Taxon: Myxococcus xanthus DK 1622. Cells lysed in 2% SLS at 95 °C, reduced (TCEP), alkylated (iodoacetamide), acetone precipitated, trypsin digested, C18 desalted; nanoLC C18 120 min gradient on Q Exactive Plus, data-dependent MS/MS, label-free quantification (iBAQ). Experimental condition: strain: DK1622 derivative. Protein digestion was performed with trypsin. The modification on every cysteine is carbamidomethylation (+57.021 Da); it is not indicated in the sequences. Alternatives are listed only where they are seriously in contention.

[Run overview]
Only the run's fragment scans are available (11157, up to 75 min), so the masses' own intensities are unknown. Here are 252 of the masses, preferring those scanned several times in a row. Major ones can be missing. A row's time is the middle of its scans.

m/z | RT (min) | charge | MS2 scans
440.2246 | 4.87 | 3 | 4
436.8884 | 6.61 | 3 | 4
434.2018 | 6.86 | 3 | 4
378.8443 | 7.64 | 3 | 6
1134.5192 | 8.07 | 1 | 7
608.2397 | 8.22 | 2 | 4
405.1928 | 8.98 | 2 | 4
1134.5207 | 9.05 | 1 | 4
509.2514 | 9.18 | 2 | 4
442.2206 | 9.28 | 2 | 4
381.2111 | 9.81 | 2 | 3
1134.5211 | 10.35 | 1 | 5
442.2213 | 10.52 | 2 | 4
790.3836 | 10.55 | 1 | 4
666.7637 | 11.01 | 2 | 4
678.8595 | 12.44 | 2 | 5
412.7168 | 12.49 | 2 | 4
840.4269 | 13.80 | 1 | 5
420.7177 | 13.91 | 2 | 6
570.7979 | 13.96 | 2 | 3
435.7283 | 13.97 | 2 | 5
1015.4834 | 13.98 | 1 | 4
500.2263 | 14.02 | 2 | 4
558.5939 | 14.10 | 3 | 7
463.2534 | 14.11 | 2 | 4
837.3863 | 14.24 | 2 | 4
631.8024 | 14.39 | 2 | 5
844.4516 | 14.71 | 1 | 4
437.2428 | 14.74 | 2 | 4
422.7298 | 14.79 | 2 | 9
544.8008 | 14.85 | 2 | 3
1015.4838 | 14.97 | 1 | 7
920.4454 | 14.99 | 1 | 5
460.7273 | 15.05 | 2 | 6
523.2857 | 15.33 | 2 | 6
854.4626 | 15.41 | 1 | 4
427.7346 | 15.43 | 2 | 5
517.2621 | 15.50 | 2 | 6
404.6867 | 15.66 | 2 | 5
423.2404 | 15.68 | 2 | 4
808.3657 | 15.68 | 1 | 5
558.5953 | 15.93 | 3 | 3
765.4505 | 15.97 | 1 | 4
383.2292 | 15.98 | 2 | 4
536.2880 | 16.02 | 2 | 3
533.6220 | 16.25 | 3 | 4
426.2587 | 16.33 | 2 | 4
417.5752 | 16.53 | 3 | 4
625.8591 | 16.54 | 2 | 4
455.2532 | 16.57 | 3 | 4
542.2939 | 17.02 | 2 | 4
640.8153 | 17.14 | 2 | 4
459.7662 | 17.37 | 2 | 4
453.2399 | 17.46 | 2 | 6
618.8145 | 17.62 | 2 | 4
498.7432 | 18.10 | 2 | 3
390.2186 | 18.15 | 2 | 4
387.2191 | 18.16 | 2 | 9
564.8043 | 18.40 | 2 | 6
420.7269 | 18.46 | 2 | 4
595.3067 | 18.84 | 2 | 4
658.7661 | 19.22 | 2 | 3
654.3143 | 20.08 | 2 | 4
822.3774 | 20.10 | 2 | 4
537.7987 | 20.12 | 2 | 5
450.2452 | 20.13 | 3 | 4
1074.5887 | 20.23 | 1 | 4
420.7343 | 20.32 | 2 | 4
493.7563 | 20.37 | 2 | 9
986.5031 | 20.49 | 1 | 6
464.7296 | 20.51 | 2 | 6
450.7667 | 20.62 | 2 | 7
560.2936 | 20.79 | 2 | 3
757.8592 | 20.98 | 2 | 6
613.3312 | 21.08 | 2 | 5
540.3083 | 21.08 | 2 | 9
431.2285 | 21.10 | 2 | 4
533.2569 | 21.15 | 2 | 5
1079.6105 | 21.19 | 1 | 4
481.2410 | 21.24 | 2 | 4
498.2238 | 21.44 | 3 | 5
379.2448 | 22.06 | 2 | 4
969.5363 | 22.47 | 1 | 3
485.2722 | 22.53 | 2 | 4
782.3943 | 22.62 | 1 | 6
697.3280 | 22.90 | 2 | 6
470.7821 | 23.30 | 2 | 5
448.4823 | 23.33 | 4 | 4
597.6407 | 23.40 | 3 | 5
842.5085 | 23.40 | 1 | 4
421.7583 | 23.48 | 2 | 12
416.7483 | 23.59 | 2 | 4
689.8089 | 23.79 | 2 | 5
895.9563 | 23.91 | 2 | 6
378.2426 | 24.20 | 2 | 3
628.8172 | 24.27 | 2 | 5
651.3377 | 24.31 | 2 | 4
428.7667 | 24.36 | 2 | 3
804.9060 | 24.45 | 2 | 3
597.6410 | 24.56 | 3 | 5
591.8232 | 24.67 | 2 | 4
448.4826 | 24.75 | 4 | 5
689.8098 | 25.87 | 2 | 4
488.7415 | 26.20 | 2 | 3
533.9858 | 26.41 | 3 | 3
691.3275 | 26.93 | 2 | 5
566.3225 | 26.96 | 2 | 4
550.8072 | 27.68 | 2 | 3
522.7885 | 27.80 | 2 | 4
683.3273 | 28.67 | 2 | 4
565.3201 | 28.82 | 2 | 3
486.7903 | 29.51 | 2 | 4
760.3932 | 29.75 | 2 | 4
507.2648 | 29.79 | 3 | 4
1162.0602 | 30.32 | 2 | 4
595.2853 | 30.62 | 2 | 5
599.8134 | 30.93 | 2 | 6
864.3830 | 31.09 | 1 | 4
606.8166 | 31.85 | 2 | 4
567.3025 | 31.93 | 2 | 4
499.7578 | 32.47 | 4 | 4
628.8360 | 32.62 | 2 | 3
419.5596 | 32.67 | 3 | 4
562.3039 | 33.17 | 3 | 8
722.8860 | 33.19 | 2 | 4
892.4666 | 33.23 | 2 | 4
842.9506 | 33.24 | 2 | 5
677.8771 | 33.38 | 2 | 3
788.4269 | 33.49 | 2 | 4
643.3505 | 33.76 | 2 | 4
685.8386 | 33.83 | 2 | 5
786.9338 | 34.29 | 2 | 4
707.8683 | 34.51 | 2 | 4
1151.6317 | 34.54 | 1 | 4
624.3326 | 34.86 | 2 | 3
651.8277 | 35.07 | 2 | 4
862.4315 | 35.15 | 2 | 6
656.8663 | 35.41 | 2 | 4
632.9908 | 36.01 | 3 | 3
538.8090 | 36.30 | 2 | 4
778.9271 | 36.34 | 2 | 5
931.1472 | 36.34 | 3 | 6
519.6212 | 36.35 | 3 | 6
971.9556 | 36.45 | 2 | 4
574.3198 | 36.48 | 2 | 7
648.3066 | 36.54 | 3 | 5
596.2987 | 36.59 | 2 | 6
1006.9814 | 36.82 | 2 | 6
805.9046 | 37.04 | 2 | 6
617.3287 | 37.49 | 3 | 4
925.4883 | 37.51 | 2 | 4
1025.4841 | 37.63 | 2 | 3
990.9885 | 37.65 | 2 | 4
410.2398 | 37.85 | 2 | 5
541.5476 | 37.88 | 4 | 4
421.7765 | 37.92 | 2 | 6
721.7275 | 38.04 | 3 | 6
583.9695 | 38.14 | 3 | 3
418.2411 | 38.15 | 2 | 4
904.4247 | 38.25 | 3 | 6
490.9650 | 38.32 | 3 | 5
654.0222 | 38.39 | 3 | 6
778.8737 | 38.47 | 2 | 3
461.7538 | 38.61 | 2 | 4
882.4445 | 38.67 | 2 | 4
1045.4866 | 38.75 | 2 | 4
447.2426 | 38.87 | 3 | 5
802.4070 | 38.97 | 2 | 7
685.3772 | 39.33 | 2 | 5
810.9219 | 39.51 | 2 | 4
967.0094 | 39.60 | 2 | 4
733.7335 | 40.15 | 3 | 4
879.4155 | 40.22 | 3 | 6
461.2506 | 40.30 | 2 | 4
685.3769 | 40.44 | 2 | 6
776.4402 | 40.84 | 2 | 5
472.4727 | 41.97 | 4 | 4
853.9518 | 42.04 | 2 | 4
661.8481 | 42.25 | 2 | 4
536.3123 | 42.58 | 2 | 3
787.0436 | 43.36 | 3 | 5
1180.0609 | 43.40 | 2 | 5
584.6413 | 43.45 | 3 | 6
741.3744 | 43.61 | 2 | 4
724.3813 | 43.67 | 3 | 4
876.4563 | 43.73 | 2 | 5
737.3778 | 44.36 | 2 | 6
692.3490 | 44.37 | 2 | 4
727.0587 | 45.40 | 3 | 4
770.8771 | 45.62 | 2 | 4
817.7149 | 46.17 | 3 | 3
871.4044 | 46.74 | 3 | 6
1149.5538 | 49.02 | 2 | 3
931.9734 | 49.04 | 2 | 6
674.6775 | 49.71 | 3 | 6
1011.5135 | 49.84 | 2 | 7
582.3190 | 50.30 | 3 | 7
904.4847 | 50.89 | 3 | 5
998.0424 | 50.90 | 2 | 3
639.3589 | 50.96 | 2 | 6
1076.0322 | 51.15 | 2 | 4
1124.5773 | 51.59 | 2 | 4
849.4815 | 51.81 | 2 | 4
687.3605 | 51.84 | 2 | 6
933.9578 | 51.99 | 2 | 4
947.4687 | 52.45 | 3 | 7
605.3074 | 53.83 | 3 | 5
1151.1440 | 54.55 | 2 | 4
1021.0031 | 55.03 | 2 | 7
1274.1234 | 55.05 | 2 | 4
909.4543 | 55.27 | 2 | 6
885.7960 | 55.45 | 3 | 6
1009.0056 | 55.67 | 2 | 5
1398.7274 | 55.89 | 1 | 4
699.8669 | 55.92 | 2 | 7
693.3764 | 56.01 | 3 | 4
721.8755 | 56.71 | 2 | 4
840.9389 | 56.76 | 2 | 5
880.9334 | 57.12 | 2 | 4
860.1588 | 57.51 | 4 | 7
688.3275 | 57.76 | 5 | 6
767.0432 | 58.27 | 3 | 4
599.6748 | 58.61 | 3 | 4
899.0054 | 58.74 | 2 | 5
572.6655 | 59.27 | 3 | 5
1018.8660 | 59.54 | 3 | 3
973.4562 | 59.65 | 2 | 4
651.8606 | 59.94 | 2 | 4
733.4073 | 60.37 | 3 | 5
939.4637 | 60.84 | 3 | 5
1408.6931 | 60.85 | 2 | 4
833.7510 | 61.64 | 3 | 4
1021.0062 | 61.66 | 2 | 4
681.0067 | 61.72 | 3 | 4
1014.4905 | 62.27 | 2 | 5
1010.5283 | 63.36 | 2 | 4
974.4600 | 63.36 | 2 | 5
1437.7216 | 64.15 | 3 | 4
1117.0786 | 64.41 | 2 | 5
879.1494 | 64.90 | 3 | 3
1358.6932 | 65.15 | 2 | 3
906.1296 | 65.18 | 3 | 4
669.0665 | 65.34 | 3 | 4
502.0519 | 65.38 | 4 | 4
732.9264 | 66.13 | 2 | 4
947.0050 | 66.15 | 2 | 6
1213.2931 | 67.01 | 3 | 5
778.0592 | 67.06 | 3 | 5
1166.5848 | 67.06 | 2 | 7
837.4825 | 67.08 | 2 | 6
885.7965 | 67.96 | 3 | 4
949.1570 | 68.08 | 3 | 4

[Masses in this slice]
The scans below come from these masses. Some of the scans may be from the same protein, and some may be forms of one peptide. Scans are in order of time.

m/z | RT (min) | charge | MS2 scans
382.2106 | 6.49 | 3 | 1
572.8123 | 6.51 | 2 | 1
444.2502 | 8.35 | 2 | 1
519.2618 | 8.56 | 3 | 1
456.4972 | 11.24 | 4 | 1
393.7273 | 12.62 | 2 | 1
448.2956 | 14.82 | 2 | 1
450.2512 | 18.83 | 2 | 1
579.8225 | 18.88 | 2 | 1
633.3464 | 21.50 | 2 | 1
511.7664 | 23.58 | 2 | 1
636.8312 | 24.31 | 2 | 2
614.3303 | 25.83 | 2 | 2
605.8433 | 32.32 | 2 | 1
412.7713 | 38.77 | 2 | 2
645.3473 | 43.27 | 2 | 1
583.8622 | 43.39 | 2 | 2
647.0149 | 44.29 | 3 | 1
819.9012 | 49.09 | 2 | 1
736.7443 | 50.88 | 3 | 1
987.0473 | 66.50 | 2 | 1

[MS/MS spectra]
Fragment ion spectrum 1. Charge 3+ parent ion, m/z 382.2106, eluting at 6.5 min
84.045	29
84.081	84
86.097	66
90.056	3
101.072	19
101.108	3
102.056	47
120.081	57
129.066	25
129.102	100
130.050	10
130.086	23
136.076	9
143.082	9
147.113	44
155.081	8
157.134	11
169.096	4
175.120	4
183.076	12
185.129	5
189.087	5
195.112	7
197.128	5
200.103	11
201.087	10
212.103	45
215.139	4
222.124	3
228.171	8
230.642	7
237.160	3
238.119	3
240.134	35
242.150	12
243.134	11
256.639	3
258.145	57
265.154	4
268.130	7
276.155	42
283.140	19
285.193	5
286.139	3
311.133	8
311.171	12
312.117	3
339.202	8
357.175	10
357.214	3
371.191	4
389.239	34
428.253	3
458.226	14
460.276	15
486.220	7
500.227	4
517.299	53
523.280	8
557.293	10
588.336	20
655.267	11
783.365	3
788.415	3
Fragment annotation:
147.113 y_1
276.155 y_2
389.239 y_3
460.276 y_4
230.642 y_4++
517.299 y_5
588.336 y_6
788.415 y_8
523.280 y_10++
228.171 b_2
357.214 b_3
428.253 b_4
557.293 b_5
129.102 y_1-H2O
130.086 y_1-NH3
258.145 y_2-H2O
339.202 b_3-H2O
200.103 int. AGA
242.150 int. GAI
371.191 int. GAIE
458.226 int. KEAE
84.045 Imm-E-H2O
84.081 Imm-K-NH3
86.097 Imm-L/I
101.108 Imm-K
102.056 Imm-E
Peptide: VKEAEAGAIEK
How sure: 0.99
Protein: Inner membrane protein YqiK (MXAN_3571, Q1D6G2)

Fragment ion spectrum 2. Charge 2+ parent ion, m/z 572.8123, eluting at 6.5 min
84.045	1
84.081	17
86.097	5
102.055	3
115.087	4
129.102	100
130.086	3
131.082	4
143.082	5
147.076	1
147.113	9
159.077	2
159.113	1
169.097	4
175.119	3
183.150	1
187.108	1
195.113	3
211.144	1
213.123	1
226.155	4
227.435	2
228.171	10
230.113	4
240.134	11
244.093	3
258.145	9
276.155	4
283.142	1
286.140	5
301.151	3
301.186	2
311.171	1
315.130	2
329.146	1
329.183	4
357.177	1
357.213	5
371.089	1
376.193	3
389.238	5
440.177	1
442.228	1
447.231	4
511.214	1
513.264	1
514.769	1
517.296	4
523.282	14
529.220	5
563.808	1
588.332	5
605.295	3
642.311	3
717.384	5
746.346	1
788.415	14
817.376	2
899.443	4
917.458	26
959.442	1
The same neutral mass as scan 1, at another charge and at about the same time. Recurring here: scan 1's b_3, y_1, y_2, y_3, y_5, y_6, y_8 and y_10++.
Fragment annotation:
147.113 y_1
276.155 y_2
389.238 y_3
517.296 y_5
588.332 y_6
717.384 y_7
788.415 y_8
917.458 y_9
523.282 y_10++
228.171 b_2
357.213 b_3
129.102 y_1-H2O
130.086 y_1-NH3
258.145 y_2-H2O
899.443 y_9-H2O
514.769 y_10-NH3++
211.144 b_2-NH3
563.808 parent-H2O++
311.171 int. KEA-H2O
329.146 int. AEAG
329.183 int. KEA
84.045 Imm-E-H2O
84.081 Imm-K-NH3
86.097 Imm-L/I
102.055 Imm-E
Peptide: VKEAEAGAIEK
How sure: 0.99
Protein: Inner membrane protein YqiK (MXAN_3571, Q1D6G2)

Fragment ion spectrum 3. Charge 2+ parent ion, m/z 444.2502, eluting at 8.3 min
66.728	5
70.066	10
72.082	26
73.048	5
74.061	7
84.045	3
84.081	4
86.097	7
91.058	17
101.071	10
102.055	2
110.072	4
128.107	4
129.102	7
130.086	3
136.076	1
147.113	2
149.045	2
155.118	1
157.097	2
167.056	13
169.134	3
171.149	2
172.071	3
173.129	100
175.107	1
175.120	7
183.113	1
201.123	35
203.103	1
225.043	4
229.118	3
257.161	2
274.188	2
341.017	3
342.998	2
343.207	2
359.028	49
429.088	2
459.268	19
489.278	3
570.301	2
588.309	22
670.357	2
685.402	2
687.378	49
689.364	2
Fragment annotation:
175.120 y_1
274.188 y_2
459.268 y_4
588.309 y_5
687.378 y_6
201.123 b_2
257.161 y_2-NH3
570.301 y_5-H2O
670.357 y_6-NH3
183.113 b_2-H2O
74.061 a_1
173.129 a_2
229.118 int. VE
72.082 Imm-V
84.045 Imm-E-H2O
101.071 Imm-Q
102.055 Imm-E
Peptide: TVVEGQVR
How sure: 0.99
Protein: Lipoprotein (MXAN_1689, Q1DBN2)

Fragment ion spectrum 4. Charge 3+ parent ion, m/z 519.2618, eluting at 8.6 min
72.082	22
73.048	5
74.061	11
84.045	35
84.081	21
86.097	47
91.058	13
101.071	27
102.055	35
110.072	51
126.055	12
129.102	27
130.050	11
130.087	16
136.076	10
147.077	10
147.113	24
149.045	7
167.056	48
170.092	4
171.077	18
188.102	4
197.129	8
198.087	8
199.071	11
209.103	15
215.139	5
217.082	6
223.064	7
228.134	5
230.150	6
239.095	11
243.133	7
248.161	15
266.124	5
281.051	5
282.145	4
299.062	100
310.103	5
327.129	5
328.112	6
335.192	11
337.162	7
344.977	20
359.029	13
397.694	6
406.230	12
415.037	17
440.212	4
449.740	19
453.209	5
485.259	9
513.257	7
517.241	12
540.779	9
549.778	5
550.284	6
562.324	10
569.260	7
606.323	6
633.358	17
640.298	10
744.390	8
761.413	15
Fragment annotation:
147.113 y_1
74.061 y_1++
248.161 y_2
335.192 y_3
406.230 y_4
562.324 y_6
633.358 y_7
761.413 y_8
449.740 y_9++
485.259 y_10++
549.778 y_11++
606.323 y_12++
129.102 y_1-H2O
130.087 y_1-NH3
230.150 y_2-H2O
744.390 y_8-NH3
540.779 y_11-H2O++
198.087 b_2-H2O
199.071 b_2-NH3
327.129 b_3-H2O
328.112 b_3-NH3
440.212 b_4-H2O
569.260 b_5-H2O
640.298 b_6-H2O
453.209 b_8-H2O++
517.241 b_10-H2O++
101.071 a_1
188.102 a_2
513.257 parent-H2O+++
209.103 int. AH
215.139 int. EL-CO
217.082 int. SE
228.134 int. AGV
243.133 int. EL
266.124 int. HQ
337.162 int. AHQ
72.082 Imm-V
84.045 Imm-E-H2O
84.081 Imm-K-NH3
86.097 Imm-L/I
102.055 Imm-E
110.072 Imm-H
550.284 y_11++ M+1
Peptide: QSELEAHQAGVASTK
How sure: 0.99
Protein: PilN (pilN, Q306N5)

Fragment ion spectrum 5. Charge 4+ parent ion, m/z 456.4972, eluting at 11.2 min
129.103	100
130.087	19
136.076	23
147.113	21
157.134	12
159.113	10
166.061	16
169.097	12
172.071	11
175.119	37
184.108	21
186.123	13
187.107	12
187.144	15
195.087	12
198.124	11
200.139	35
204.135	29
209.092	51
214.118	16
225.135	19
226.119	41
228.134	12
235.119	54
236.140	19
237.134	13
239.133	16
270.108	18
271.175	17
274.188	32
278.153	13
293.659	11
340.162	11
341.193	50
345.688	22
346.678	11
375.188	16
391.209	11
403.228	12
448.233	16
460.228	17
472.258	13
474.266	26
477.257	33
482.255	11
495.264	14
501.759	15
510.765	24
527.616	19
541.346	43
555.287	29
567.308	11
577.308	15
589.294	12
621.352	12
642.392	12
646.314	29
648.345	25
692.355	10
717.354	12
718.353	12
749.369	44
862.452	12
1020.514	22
Fragment annotation:
147.113 y_1
204.135 y_2
341.193 y_3
555.287 y_5
692.355 y_6
346.678 y_6++
749.369 y_7
375.188 y_7++
862.452 y_8
482.255 y_9++
1020.514 y_10
510.765 y_10++
567.308 y_11++
495.264 y_14+++
527.616 y_15+++
477.257 b_4
239.133 b_4++
345.688 b_6++
129.103 y_1-H2O
130.087 y_1-NH3
186.123 y_2-H2O
187.107 y_2-NH3
501.759 y_10-H2O++
225.135 b_2-H2O
226.119 b_2-NH3
460.228 b_4-NH3
472.258 b_9-H2O++
448.233 int. PHVN
Peptide: NKPHVNIGTIGHVDHGK
How sure: 0.99
Protein: Elongation factor Tu 2 (tuf2, Q1D776) (or a close relative)

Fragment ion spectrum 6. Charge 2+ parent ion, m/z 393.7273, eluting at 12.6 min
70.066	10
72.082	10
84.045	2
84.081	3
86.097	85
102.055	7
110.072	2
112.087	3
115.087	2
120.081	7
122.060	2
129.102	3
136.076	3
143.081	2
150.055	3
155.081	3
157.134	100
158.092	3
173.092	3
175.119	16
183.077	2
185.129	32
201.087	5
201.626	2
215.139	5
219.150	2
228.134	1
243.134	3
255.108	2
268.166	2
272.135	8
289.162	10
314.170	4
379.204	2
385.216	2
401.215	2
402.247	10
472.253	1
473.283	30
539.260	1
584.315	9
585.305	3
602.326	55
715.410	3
Fragment annotation:
175.119 y_1
289.162 y_2
402.247 y_3
473.283 y_4
602.326 y_5
715.410 y_6
185.129 b_2
314.170 b_3
158.092 y_1-NH3
272.135 y_2-NH3
584.315 y_5-H2O
585.305 y_5-NH3
157.134 a_2
385.216 parent-NH3++
173.092 int. EA-CO
183.077 int. EA-H2O
201.087 int. EA
215.139 int. LE-CO
228.134 int. IN
243.134 int. LE
84.045 Imm-E-H2O
86.097 Imm-L/I
102.055 Imm-E
112.087 Imm-R-NH3
Peptide: ALEAINR
How sure: 0.99
Protein: Inner membrane protein YqiK (MXAN_3571, Q1D6G2)

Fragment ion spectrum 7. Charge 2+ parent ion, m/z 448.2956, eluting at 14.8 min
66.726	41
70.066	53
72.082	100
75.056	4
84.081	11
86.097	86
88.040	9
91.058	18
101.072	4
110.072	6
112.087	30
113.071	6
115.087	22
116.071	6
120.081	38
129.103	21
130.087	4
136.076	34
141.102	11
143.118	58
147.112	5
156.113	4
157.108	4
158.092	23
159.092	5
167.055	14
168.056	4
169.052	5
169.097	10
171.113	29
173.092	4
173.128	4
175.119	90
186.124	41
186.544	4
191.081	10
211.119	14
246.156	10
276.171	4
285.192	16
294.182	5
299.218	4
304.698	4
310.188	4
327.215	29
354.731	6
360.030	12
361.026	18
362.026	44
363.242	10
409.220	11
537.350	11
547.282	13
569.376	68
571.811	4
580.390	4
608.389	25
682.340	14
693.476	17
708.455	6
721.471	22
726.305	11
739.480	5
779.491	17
Fragment annotation:
175.119 y_1
569.376 y_5
285.192 y_5++
363.242 y_6++
171.113 b_2
327.215 b_3
537.350 b_5
608.389 b_6
304.698 b_6++
721.471 b_7
157.108 y_1-H2O
158.092 y_1-NH3
708.455 y_6-NH3
354.731 y_6-NH3++
779.491 y_7-NH3
310.188 b_3-NH3
143.118 a_2
299.218 a_3
580.390 a_6
693.476 a_7
70.066 Imm-P
72.082 Imm-V
86.097 Imm-L/I
112.087 Imm-R-NH3
Peptide: VARPLALR
How sure: 0.50
Next best: VARPLAIR [0.50]
The I/L forms fit the peaks equally well.
Protein: Imelysin-like domain-containing protein (MXAN_5025, Q1D2E3)

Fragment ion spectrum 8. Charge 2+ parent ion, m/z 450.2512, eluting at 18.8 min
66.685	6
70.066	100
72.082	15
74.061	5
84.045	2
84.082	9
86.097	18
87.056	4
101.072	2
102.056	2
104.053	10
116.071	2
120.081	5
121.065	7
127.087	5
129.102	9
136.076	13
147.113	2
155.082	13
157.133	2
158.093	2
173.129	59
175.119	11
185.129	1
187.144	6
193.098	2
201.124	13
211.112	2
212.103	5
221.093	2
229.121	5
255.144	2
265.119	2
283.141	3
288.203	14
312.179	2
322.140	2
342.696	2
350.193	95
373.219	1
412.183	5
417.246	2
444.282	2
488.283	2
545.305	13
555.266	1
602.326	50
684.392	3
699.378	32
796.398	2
Fragment annotation:
175.119 y_1
288.203 y_2
417.246 y_3
488.283 y_4
545.305 y_5
602.326 y_6
699.378 y_7
350.193 y_7++
201.124 b_2
158.093 y_1-NH3
173.129 a_2
127.087 int. PG-CO
155.082 int. PG
212.103 int. PGG
283.141 int. PGGA
412.183 int. PGGAE
70.066 Imm-P
84.045 Imm-E-H2O
86.097 Imm-L/I
102.056 Imm-E
Peptide: SLPGGAEIR
How sure: 0.99
Protein: Imelysin-like domain-containing protein (MXAN_5025, Q1D2E3)

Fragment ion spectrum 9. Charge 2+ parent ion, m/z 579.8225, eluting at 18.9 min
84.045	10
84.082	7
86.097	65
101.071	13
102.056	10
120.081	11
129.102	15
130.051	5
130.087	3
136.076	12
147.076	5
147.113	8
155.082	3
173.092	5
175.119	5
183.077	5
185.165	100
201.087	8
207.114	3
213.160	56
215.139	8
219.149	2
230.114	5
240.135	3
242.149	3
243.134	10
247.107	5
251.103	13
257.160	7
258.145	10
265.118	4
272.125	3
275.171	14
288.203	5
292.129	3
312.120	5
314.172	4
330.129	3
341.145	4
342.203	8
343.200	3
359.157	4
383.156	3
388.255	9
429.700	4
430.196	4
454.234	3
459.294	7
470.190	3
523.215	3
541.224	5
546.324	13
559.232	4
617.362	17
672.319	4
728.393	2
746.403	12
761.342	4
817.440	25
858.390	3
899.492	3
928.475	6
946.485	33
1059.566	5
Fragment annotation:
147.113 y_1
275.171 y_2
388.255 y_3
459.294 y_4
546.324 y_5
617.362 y_6
746.403 y_7
817.440 y_8
946.485 y_9
1059.566 y_10
213.160 b_2
342.203 b_3
129.102 y_1-H2O
130.087 y_1-NH3
257.160 y_2-H2O
258.145 y_2-NH3
728.393 y_7-H2O
928.475 y_9-H2O
185.165 a_2
173.092 int. EA-CO
183.077 int. EA-H2O
201.087 int. EA
215.139 int. LE-CO
230.114 int. ASA
242.149 int. IQ
243.134 int. LE
272.125 int. AEA
312.120 int. EAE-H2O
314.172 int. LEA
330.129 int. EAE
343.200 int. ASAI
359.157 int. AEAS
84.045 Imm-E-H2O
84.082 Imm-K-NH3
86.097 Imm-L/I
101.071 Imm-Q
102.056 Imm-E
Peptide: VLEAEASAIQK
How sure: 0.99
Protein: Inner membrane protein YqiK (MXAN_3571, Q1D6G2)

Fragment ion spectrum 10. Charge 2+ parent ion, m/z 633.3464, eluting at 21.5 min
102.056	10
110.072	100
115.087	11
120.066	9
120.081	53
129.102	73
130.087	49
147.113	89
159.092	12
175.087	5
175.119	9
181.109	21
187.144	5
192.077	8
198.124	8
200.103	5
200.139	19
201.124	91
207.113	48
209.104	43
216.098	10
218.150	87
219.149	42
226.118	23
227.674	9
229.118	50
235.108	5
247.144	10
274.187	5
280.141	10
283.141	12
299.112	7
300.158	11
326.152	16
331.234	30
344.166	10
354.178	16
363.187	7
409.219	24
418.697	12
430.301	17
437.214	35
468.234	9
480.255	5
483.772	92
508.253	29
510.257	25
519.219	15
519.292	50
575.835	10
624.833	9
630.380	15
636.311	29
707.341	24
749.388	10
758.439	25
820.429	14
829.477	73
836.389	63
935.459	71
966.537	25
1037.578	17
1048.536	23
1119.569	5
Fragment annotation:
147.113 y_1
218.150 y_2
331.234 y_3
430.301 y_4
630.380 y_6
758.439 y_7
829.477 y_8
966.537 y_9
483.772 y_9++
1037.578 y_10
519.292 y_10++
575.835 y_11++
229.118 b_2
300.158 b_3
437.214 b_4
508.253 b_5
636.311 b_6
707.341 b_7
354.178 b_7++
836.389 b_8
418.697 b_8++
935.459 b_9
468.234 b_9++
1048.536 b_10
1119.569 b_11
129.102 y_1-H2O
130.087 y_1-NH3
200.139 y_2-H2O
201.124 a_2
409.219 a_4
480.255 a_5
624.833 parent-NH3++
181.109 int. AH-CO
200.103 int. AQ
209.104 int. AH
280.141 int. AHA
102.056 Imm-E
110.072 Imm-H
Peptide: DIAHAQAEVLAK
How sure: 0.99
Protein: Inner membrane protein YqiK (MXAN_3571, Q1D6G2)

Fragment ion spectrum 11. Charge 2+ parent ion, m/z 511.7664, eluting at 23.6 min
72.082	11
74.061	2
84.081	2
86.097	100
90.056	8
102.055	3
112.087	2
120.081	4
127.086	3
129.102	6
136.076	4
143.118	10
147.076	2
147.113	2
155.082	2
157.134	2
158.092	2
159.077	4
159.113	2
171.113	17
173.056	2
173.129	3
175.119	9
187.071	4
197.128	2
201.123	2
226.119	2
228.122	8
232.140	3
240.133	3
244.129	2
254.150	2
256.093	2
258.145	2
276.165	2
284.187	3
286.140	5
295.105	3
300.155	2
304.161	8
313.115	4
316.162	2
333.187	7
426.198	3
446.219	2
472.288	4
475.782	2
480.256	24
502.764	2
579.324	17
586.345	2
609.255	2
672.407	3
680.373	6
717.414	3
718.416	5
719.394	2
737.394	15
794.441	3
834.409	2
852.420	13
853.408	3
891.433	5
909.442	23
Fragment annotation:
175.119 y_1
232.140 y_2
333.187 y_3
480.256 y_4
579.324 y_5
680.373 y_6
737.394 y_7
852.420 y_8
909.442 y_9
171.113 b_2
286.140 b_3
158.092 y_1-NH3
316.162 y_3-NH3
834.409 y_8-H2O
891.433 y_9-H2O
446.219 y_9-H2O++
426.198 b_5-H2O
143.118 a_2
258.145 a_3
502.764 parent-H2O++
159.077 int. GT
173.056 int. GD
173.129 int. TV-CO
201.123 int. TV
72.082 Imm-V
74.061 Imm-T
86.097 Imm-L/I
112.087 Imm-R-NH3
120.081 Imm-F
Peptide: LGDGTVFTGR
How sure: 0.99
Protein: Serine/threonine protein kinase (MXAN_1896, Q1DB32)

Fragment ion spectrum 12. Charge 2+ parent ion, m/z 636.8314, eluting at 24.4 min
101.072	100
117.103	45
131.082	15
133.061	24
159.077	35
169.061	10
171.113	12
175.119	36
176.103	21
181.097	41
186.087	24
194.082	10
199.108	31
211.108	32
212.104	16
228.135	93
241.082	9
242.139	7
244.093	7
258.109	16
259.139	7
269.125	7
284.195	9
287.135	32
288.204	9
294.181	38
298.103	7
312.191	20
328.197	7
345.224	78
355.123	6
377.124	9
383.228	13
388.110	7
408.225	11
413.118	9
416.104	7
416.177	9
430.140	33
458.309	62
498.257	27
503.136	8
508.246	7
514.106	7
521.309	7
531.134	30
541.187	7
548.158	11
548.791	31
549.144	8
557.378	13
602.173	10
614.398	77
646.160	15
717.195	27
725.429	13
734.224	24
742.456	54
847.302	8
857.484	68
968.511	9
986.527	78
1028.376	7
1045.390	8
Fragment annotation:
175.119 y_1
288.204 y_2
345.224 y_3
458.309 y_4
557.378 y_5
614.398 y_6
742.456 y_7
857.484 y_8
986.527 y_9
159.077 b_2
287.135 b_3
416.177 b_4
328.197 y_3-NH3
725.429 y_7-NH3
968.511 y_9-H2O
548.791 y_10-H2O++
269.125 b_3-H2O
131.082 a_2
259.139 a_3
171.113 int. IG
186.087 int. GQ
244.093 int. DQ
258.109 int. QE
284.195 int. IGL
101.072 Imm-Q
Peptide: TGQEDQGVIGLR
How sure: 0.99
Protein: Cyclic nucleotide-binding domain protein (MXAN_6249, Q1CYZ5)

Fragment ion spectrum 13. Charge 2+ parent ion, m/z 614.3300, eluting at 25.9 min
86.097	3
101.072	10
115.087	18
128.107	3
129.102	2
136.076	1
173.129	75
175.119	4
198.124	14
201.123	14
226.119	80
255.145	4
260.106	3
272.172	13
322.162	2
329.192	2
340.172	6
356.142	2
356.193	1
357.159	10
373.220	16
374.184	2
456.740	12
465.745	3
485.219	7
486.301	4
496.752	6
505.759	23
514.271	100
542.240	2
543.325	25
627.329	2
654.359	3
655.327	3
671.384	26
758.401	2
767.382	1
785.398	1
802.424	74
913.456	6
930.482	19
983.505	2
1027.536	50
Fragment annotation:
175.119 y_1
272.172 y_2
373.220 y_3
486.301 y_4
543.325 y_5
671.384 y_6
802.424 y_7
930.482 y_8
465.745 y_8++
1027.536 y_9
514.271 y_9++
201.123 b_2
255.145 y_2-NH3
356.193 y_3-NH3
654.359 y_6-NH3
785.398 y_7-NH3
913.456 y_8-NH3
456.740 y_8-H2O++
505.759 y_9-NH3++
173.129 a_2
198.124 int. PQ-CO
226.119 int. PQ
260.106 int. QM
357.159 int. PQM
485.219 int. PQMQ
542.240 int. PQMQG
655.327 int. PQMQGI
86.097 Imm-L/I
101.072 Imm-Q
Peptide: TVPQMQGITPR
How sure: 0.99
Protein: Cyclic nucleotide-binding domain protein (MXAN_6249, Q1CYZ5)

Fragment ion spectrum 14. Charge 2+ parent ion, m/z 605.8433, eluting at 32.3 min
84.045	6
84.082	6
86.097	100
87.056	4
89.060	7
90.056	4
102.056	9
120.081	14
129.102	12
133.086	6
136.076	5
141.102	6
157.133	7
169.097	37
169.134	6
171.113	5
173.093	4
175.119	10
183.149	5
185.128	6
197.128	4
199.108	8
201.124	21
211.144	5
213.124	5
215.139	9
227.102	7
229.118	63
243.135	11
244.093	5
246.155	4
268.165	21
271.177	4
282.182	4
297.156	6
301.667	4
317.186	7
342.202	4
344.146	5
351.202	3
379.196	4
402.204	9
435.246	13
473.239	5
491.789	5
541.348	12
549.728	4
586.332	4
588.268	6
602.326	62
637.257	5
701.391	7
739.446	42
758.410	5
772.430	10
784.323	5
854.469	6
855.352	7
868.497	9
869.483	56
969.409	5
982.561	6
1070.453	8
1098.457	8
Fragment annotation:
175.119 y_1
602.326 y_6
301.667 y_6++
701.391 y_7
351.202 y_7++
772.430 y_8
869.483 y_9
435.246 y_9++
982.561 y_10
491.789 y_10++
229.118 b_2
342.202 b_3
201.124 a_2
141.102 int. PA-CO
169.097 int. PA
169.134 int. VP-CO
171.113 int. AV
173.093 int. TA
183.149 int. LP-CO
197.128 int. VP
199.108 int. PT
211.144 int. LP
215.139 int. EL-CO
243.135 int. EL
268.165 int. PAV
282.182 int. LPA
84.045 Imm-E-H2O
86.097 Imm-L/I
102.056 Imm-E
Peptide: VELPAVPTTAGR
How sure: 0.99
Protein: Peptidase, M16 (Pitrilysin) family (MXAN_2091, Q1DAK3)

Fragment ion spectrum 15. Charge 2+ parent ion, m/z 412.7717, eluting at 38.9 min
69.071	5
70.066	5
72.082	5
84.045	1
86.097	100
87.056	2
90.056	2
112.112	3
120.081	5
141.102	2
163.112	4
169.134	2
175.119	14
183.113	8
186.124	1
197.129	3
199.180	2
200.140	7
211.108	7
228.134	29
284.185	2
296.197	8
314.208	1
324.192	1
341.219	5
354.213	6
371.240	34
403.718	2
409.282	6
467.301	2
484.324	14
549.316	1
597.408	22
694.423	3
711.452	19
Fragment annotation:
175.119 y_1
371.240 y_3
484.324 y_4
597.408 y_5
711.452 y_6
228.134 b_2
341.219 b_3
354.213 y_3-NH3
467.301 y_4-NH3
694.423 y_6-NH3
211.108 b_2-NH3
324.192 b_3-NH3
200.140 a_2
169.134 int. PV-CO
197.129 int. PV
70.066 Imm-P
72.082 Imm-V
86.097 Imm-L/I
87.056 Imm-N
Peptide: INLLPVR
How sure: 0.99
Protein: PilN (pilN, Q306N5)

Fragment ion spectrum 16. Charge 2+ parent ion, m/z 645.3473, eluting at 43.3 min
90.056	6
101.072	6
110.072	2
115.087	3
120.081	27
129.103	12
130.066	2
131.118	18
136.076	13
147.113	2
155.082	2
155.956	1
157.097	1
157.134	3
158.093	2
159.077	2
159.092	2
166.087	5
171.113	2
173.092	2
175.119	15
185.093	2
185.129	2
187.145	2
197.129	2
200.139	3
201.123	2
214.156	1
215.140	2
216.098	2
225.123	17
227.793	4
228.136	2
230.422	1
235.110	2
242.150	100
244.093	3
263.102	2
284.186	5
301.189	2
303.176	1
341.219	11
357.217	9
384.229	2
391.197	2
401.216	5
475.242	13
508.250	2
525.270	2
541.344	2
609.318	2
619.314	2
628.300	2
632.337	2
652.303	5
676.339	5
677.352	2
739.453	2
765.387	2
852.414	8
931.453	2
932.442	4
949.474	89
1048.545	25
Fragment annotation:
175.119 y_1
391.197 y_3
652.303 y_5
765.387 y_6
852.414 y_7
949.474 y_8
475.242 y_8++
1048.545 y_9
242.150 b_2
341.219 b_3
158.093 y_1-NH3
931.453 y_8-H2O
932.442 y_8-NH3
225.123 b_2-NH3
214.156 a_2
157.097 int. PS-CO
185.093 int. PS
197.129 int. VP
200.139 int. QV-CO
201.123 int. SL
228.136 int. QV
235.110 int. FS
101.072 Imm-Q
120.081 Imm-F
Peptide: IQVPSLNFSER
How sure: 0.99
Protein: Acetyltransferase, GNAT family (MXAN_5851, Q1D035)

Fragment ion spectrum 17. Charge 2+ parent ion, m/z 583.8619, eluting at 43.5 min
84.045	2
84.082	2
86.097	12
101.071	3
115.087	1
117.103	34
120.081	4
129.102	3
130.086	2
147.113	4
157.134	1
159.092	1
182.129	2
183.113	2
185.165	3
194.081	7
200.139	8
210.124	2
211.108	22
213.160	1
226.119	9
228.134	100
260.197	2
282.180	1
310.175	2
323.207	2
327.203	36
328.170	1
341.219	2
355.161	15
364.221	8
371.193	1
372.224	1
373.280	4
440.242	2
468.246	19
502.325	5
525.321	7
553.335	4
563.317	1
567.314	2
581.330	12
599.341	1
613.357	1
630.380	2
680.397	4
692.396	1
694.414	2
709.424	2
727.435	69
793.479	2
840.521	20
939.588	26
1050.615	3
Fragment annotation:
147.113 y_1
260.197 y_2
373.280 y_3
502.325 y_4
630.380 y_5
727.435 y_6
364.221 y_6++
840.521 y_7
939.588 y_8
228.134 b_2
327.203 b_3
129.102 y_1-H2O
130.086 y_1-NH3
613.357 y_5-NH3
709.424 y_6-H2O
1050.615 y_9-NH3
525.321 y_9-H2O++
210.124 b_2-H2O
211.108 b_2-NH3
310.175 b_3-NH3
200.139 a_2
185.165 int. VI-CO
213.160 int. VI
226.119 int. PQ
341.219 int. QVI
355.161 int. PQE
371.193 int. QEL
468.246 int. IPQE
581.330 int. PQELL
84.045 Imm-E-H2O
84.082 Imm-K-NH3
86.097 Imm-L/I
101.071 Imm-Q
Peptide: VQVIPQELLK
How sure: 0.99
Protein: Cyclic nucleotide-binding domain protein (MXAN_6249, Q1CYZ5)

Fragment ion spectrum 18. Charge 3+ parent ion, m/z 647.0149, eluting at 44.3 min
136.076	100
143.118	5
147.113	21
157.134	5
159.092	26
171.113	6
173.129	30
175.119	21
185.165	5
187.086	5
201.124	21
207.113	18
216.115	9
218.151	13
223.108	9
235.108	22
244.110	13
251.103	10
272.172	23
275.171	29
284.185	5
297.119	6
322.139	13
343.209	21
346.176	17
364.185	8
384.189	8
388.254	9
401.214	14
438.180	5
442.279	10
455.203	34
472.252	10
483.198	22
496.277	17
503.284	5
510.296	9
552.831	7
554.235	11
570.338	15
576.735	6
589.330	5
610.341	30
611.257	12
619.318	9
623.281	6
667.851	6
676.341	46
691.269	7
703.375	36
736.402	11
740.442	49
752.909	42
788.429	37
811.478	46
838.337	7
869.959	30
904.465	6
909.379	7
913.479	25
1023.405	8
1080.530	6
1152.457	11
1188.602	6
Fragment annotation:
147.113 y_1
218.151 y_2
275.171 y_3
388.254 y_4
589.330 y_6
736.402 y_7
552.831 y_10++
610.341 y_11++
667.851 y_12++
703.375 y_13++
752.909 y_14++
788.429 y_15++
869.959 y_16++
913.479 y_17++
201.124 b_2
364.185 b_3
904.465 y_17-H2O++
346.176 b_3-H2O
173.129 a_2
143.118 int. AV-CO
171.113 int. AV
207.113 int. YA-CO
223.108 int. SY-CO
235.108 int. YA
251.103 int. SY
322.139 int. SYA
136.076 Imm-Y
Peptide: LSYAVADDRLVFSNIGAK
How sure: 0.99
Protein: Cyclic nucleotide-binding domain protein (MXAN_6249, Q1CYZ5)

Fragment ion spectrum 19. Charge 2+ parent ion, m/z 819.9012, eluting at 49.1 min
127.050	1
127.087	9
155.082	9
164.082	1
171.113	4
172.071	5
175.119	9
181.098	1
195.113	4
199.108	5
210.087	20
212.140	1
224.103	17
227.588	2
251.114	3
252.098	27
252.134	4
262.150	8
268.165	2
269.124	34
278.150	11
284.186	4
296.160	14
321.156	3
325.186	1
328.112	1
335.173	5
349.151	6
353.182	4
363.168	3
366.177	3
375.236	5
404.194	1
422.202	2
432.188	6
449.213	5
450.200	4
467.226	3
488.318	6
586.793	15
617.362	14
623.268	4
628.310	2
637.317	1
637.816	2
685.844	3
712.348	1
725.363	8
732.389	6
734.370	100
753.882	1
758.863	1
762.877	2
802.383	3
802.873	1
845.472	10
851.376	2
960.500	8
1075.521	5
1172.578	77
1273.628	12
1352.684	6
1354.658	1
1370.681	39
Fragment annotation:
175.119 y_1
262.150 y_2
375.236 y_3
488.318 y_4
617.362 y_5
732.389 y_6
845.472 y_7
960.500 y_8
1075.521 y_9
1172.578 y_10
586.793 y_10++
1273.628 y_11
637.317 y_11++
1370.681 y_12
685.844 y_12++
734.370 y_13++
762.877 y_14++
172.071 b_2
269.124 b_3
366.177 b_4
467.226 b_5
628.310 y_11-H2O++
725.363 y_13-H2O++
753.882 y_14-H2O++
251.114 b_3-H2O
252.098 b_3-NH3
349.151 b_4-NH3
449.213 b_5-H2O
450.200 b_5-NH3
127.087 int. GP-CO
155.082 int. GP
171.113 int. PT-CO
181.098 int. PT-H2O
195.113 int. PP
199.108 int. PT
252.134 int. GPP
278.150 int. PPT-H2O
296.160 int. PPT
328.112 int. PDD
353.182 int. GPPT
623.268 int. PPTPDD
637.816 y_11++ M+1
Peptide: NGPPTPDDLDELLSR
How sure: 0.99
Protein: Cyclic nucleotide-binding domain protein (MXAN_6249, Q1CYZ5)

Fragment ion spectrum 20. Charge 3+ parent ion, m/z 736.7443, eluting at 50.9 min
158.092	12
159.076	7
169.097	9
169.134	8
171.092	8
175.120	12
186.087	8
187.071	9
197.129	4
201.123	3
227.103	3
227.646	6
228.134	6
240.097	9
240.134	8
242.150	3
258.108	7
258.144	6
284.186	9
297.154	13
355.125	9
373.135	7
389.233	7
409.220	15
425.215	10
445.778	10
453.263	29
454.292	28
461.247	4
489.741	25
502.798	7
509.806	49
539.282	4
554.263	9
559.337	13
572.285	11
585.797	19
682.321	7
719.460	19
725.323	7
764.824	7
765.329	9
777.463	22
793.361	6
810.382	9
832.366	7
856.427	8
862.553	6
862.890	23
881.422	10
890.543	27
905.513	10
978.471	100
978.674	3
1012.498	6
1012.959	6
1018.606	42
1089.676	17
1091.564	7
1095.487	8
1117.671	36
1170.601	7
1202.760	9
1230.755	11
Fragment annotation:
554.263 y_4
682.321 y_5
810.382 y_6
881.422 y_7
978.471 y_8
489.741 y_8++
1091.564 y_9
777.463 b_7
389.233 b_7++
890.543 b_8
445.778 b_8++
1018.606 b_9
509.806 b_9++
1117.671 b_10
559.337 b_10++
1230.755 b_11
258.144 y_2-H2O
793.361 y_6-NH3
856.427 y_15-NH3++
862.553 a_8
1089.676 a_10
1202.760 a_11
169.097 int. PA
227.103 int. PE
228.134 int. QV
242.150 int. IQ
297.154 int. PAQ
425.215 int. PAQQ
539.282 int. PEAIQ
572.285 int. PAQQF
Peptide: LPLRPEAIQVIPAQQFMEK
How sure: 0.99
Protein: Peptidase, M16 (Pitrilysin) family (MXAN_2091, Q1DAK3)

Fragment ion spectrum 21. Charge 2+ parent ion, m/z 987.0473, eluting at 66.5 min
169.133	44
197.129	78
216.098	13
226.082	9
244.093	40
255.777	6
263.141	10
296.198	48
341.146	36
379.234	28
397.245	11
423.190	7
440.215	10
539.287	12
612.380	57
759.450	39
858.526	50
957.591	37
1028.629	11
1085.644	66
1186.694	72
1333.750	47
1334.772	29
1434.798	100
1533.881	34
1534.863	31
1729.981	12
Fragment annotation:
612.380 y_5
759.450 y_6
858.526 y_7
957.591 y_8
1028.629 y_9
1085.644 y_10
1186.694 y_11
1333.750 y_12
1434.798 y_13
1533.881 y_14
1729.981 y_16
244.093 b_2
341.146 b_3
440.215 b_4
539.287 b_5
226.082 b_2-H2O
423.190 b_4-NH3
216.098 a_2
169.133 int. PV-CO
197.129 int. PV
296.198 int. PVV
397.245 int. PVVT
Peptide: NEPVVTFTGAVVFPIINR
How sure: 0.99
Protein: Inner membrane protein YqiK (MXAN_3571, Q1D6G2)

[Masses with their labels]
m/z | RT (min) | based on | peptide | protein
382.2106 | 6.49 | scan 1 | VKEAEAGAIEK | Inner membrane protein YqiK (Q1D6G2)
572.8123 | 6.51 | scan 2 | VKEAEAGAIEK | Inner membrane protein YqiK (Q1D6G2)
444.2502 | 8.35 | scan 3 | TVVEGQVR | Lipoprotein (Q1DBN2)
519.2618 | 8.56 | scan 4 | QSELEAHQAGVASTK | pilN
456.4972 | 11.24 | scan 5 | NKPHVNIGTIGHVDHGK | tuf2 (or a close relative)
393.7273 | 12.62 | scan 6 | ALEAINR | Inner membrane protein YqiK (Q1D6G2)
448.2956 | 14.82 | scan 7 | VARPLALR (I or L uncertain) | Imelysin-like domain-containing protein (Q1D2E3)
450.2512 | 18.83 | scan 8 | SLPGGAEIR | Imelysin-like domain-containing protein (Q1D2E3)
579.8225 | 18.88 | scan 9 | VLEAEASAIQK | Inner membrane protein YqiK (Q1D6G2)
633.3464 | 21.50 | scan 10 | DIAHAQAEVLAK | Inner membrane protein YqiK (Q1D6G2)
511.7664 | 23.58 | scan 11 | LGDGTVFTGR | Serine/threonine protein kinase (Q1DB32)
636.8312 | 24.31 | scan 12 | TGQEDQGVIGLR | Cyclic nucleotide-binding domain protein (Q1CYZ5)
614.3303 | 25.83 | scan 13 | TVPQMQGITPR | Cyclic nucleotide-binding domain protein (Q1CYZ5)
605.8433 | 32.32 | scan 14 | VELPAVPTTAGR | Peptidase, M16 (Pitrilysin) family (Q1DAK3)
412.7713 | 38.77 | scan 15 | INLLPVR | pilN
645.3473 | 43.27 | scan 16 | IQVPSLNFSER | Acetyltransferase, GNAT family (Q1D035)
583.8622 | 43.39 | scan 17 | VQVIPQELLK | Cyclic nucleotide-binding domain protein (Q1CYZ5)
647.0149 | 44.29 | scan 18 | LSYAVADDRLVFSNIGAK | Cyclic nucleotide-binding domain protein (Q1CYZ5)
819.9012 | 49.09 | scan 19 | NGPPTPDDLDELLSR | Cyclic nucleotide-binding domain protein (Q1CYZ5)
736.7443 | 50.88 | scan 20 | LPLRPEAIQVIPAQQFMEK | Peptidase, M16 (Pitrilysin) family (Q1DAK3)
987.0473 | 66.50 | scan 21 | NEPVVTFTGAVVFPIINR | Inner membrane protein YqiK (Q1D6G2)

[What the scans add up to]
- Scans 1, 2, 6, 9, 10 and 21: 5 peptides of Inner membrane protein YqiK (MXAN_3571, Q1D6G2). These scans cover residues 46-63, 323-329, 478-488, 518-528 and 599-610 of its 722 residues.
- Scans 4 and 15: 2 peptides of PilN (pilN, Q306N5). These scans cover residues 5-11 and 45-59 of its 225 residues.
- Scans 7 and 8: 2 peptides of Imelysin-like domain-containing protein (MXAN_5025, Q1D2E3). These scans cover residues 149-157 and 304-311 of its 438 residues.
- Scans 12, 13, 17, 18 and 19: 5 peptides of Cyclic nucleotide-binding domain protein (MXAN_6249, Q1CYZ5). These scans cover residues 30-40, 62-89, 320-334 and 401-412 of its 465 residues.
- Scans 14 and 20: 2 peptides of Peptidase, M16 (Pitrilysin) family (MXAN_2091, Q1DAK3). These scans cover residues 273-284 and 520-538 of its 538 residues.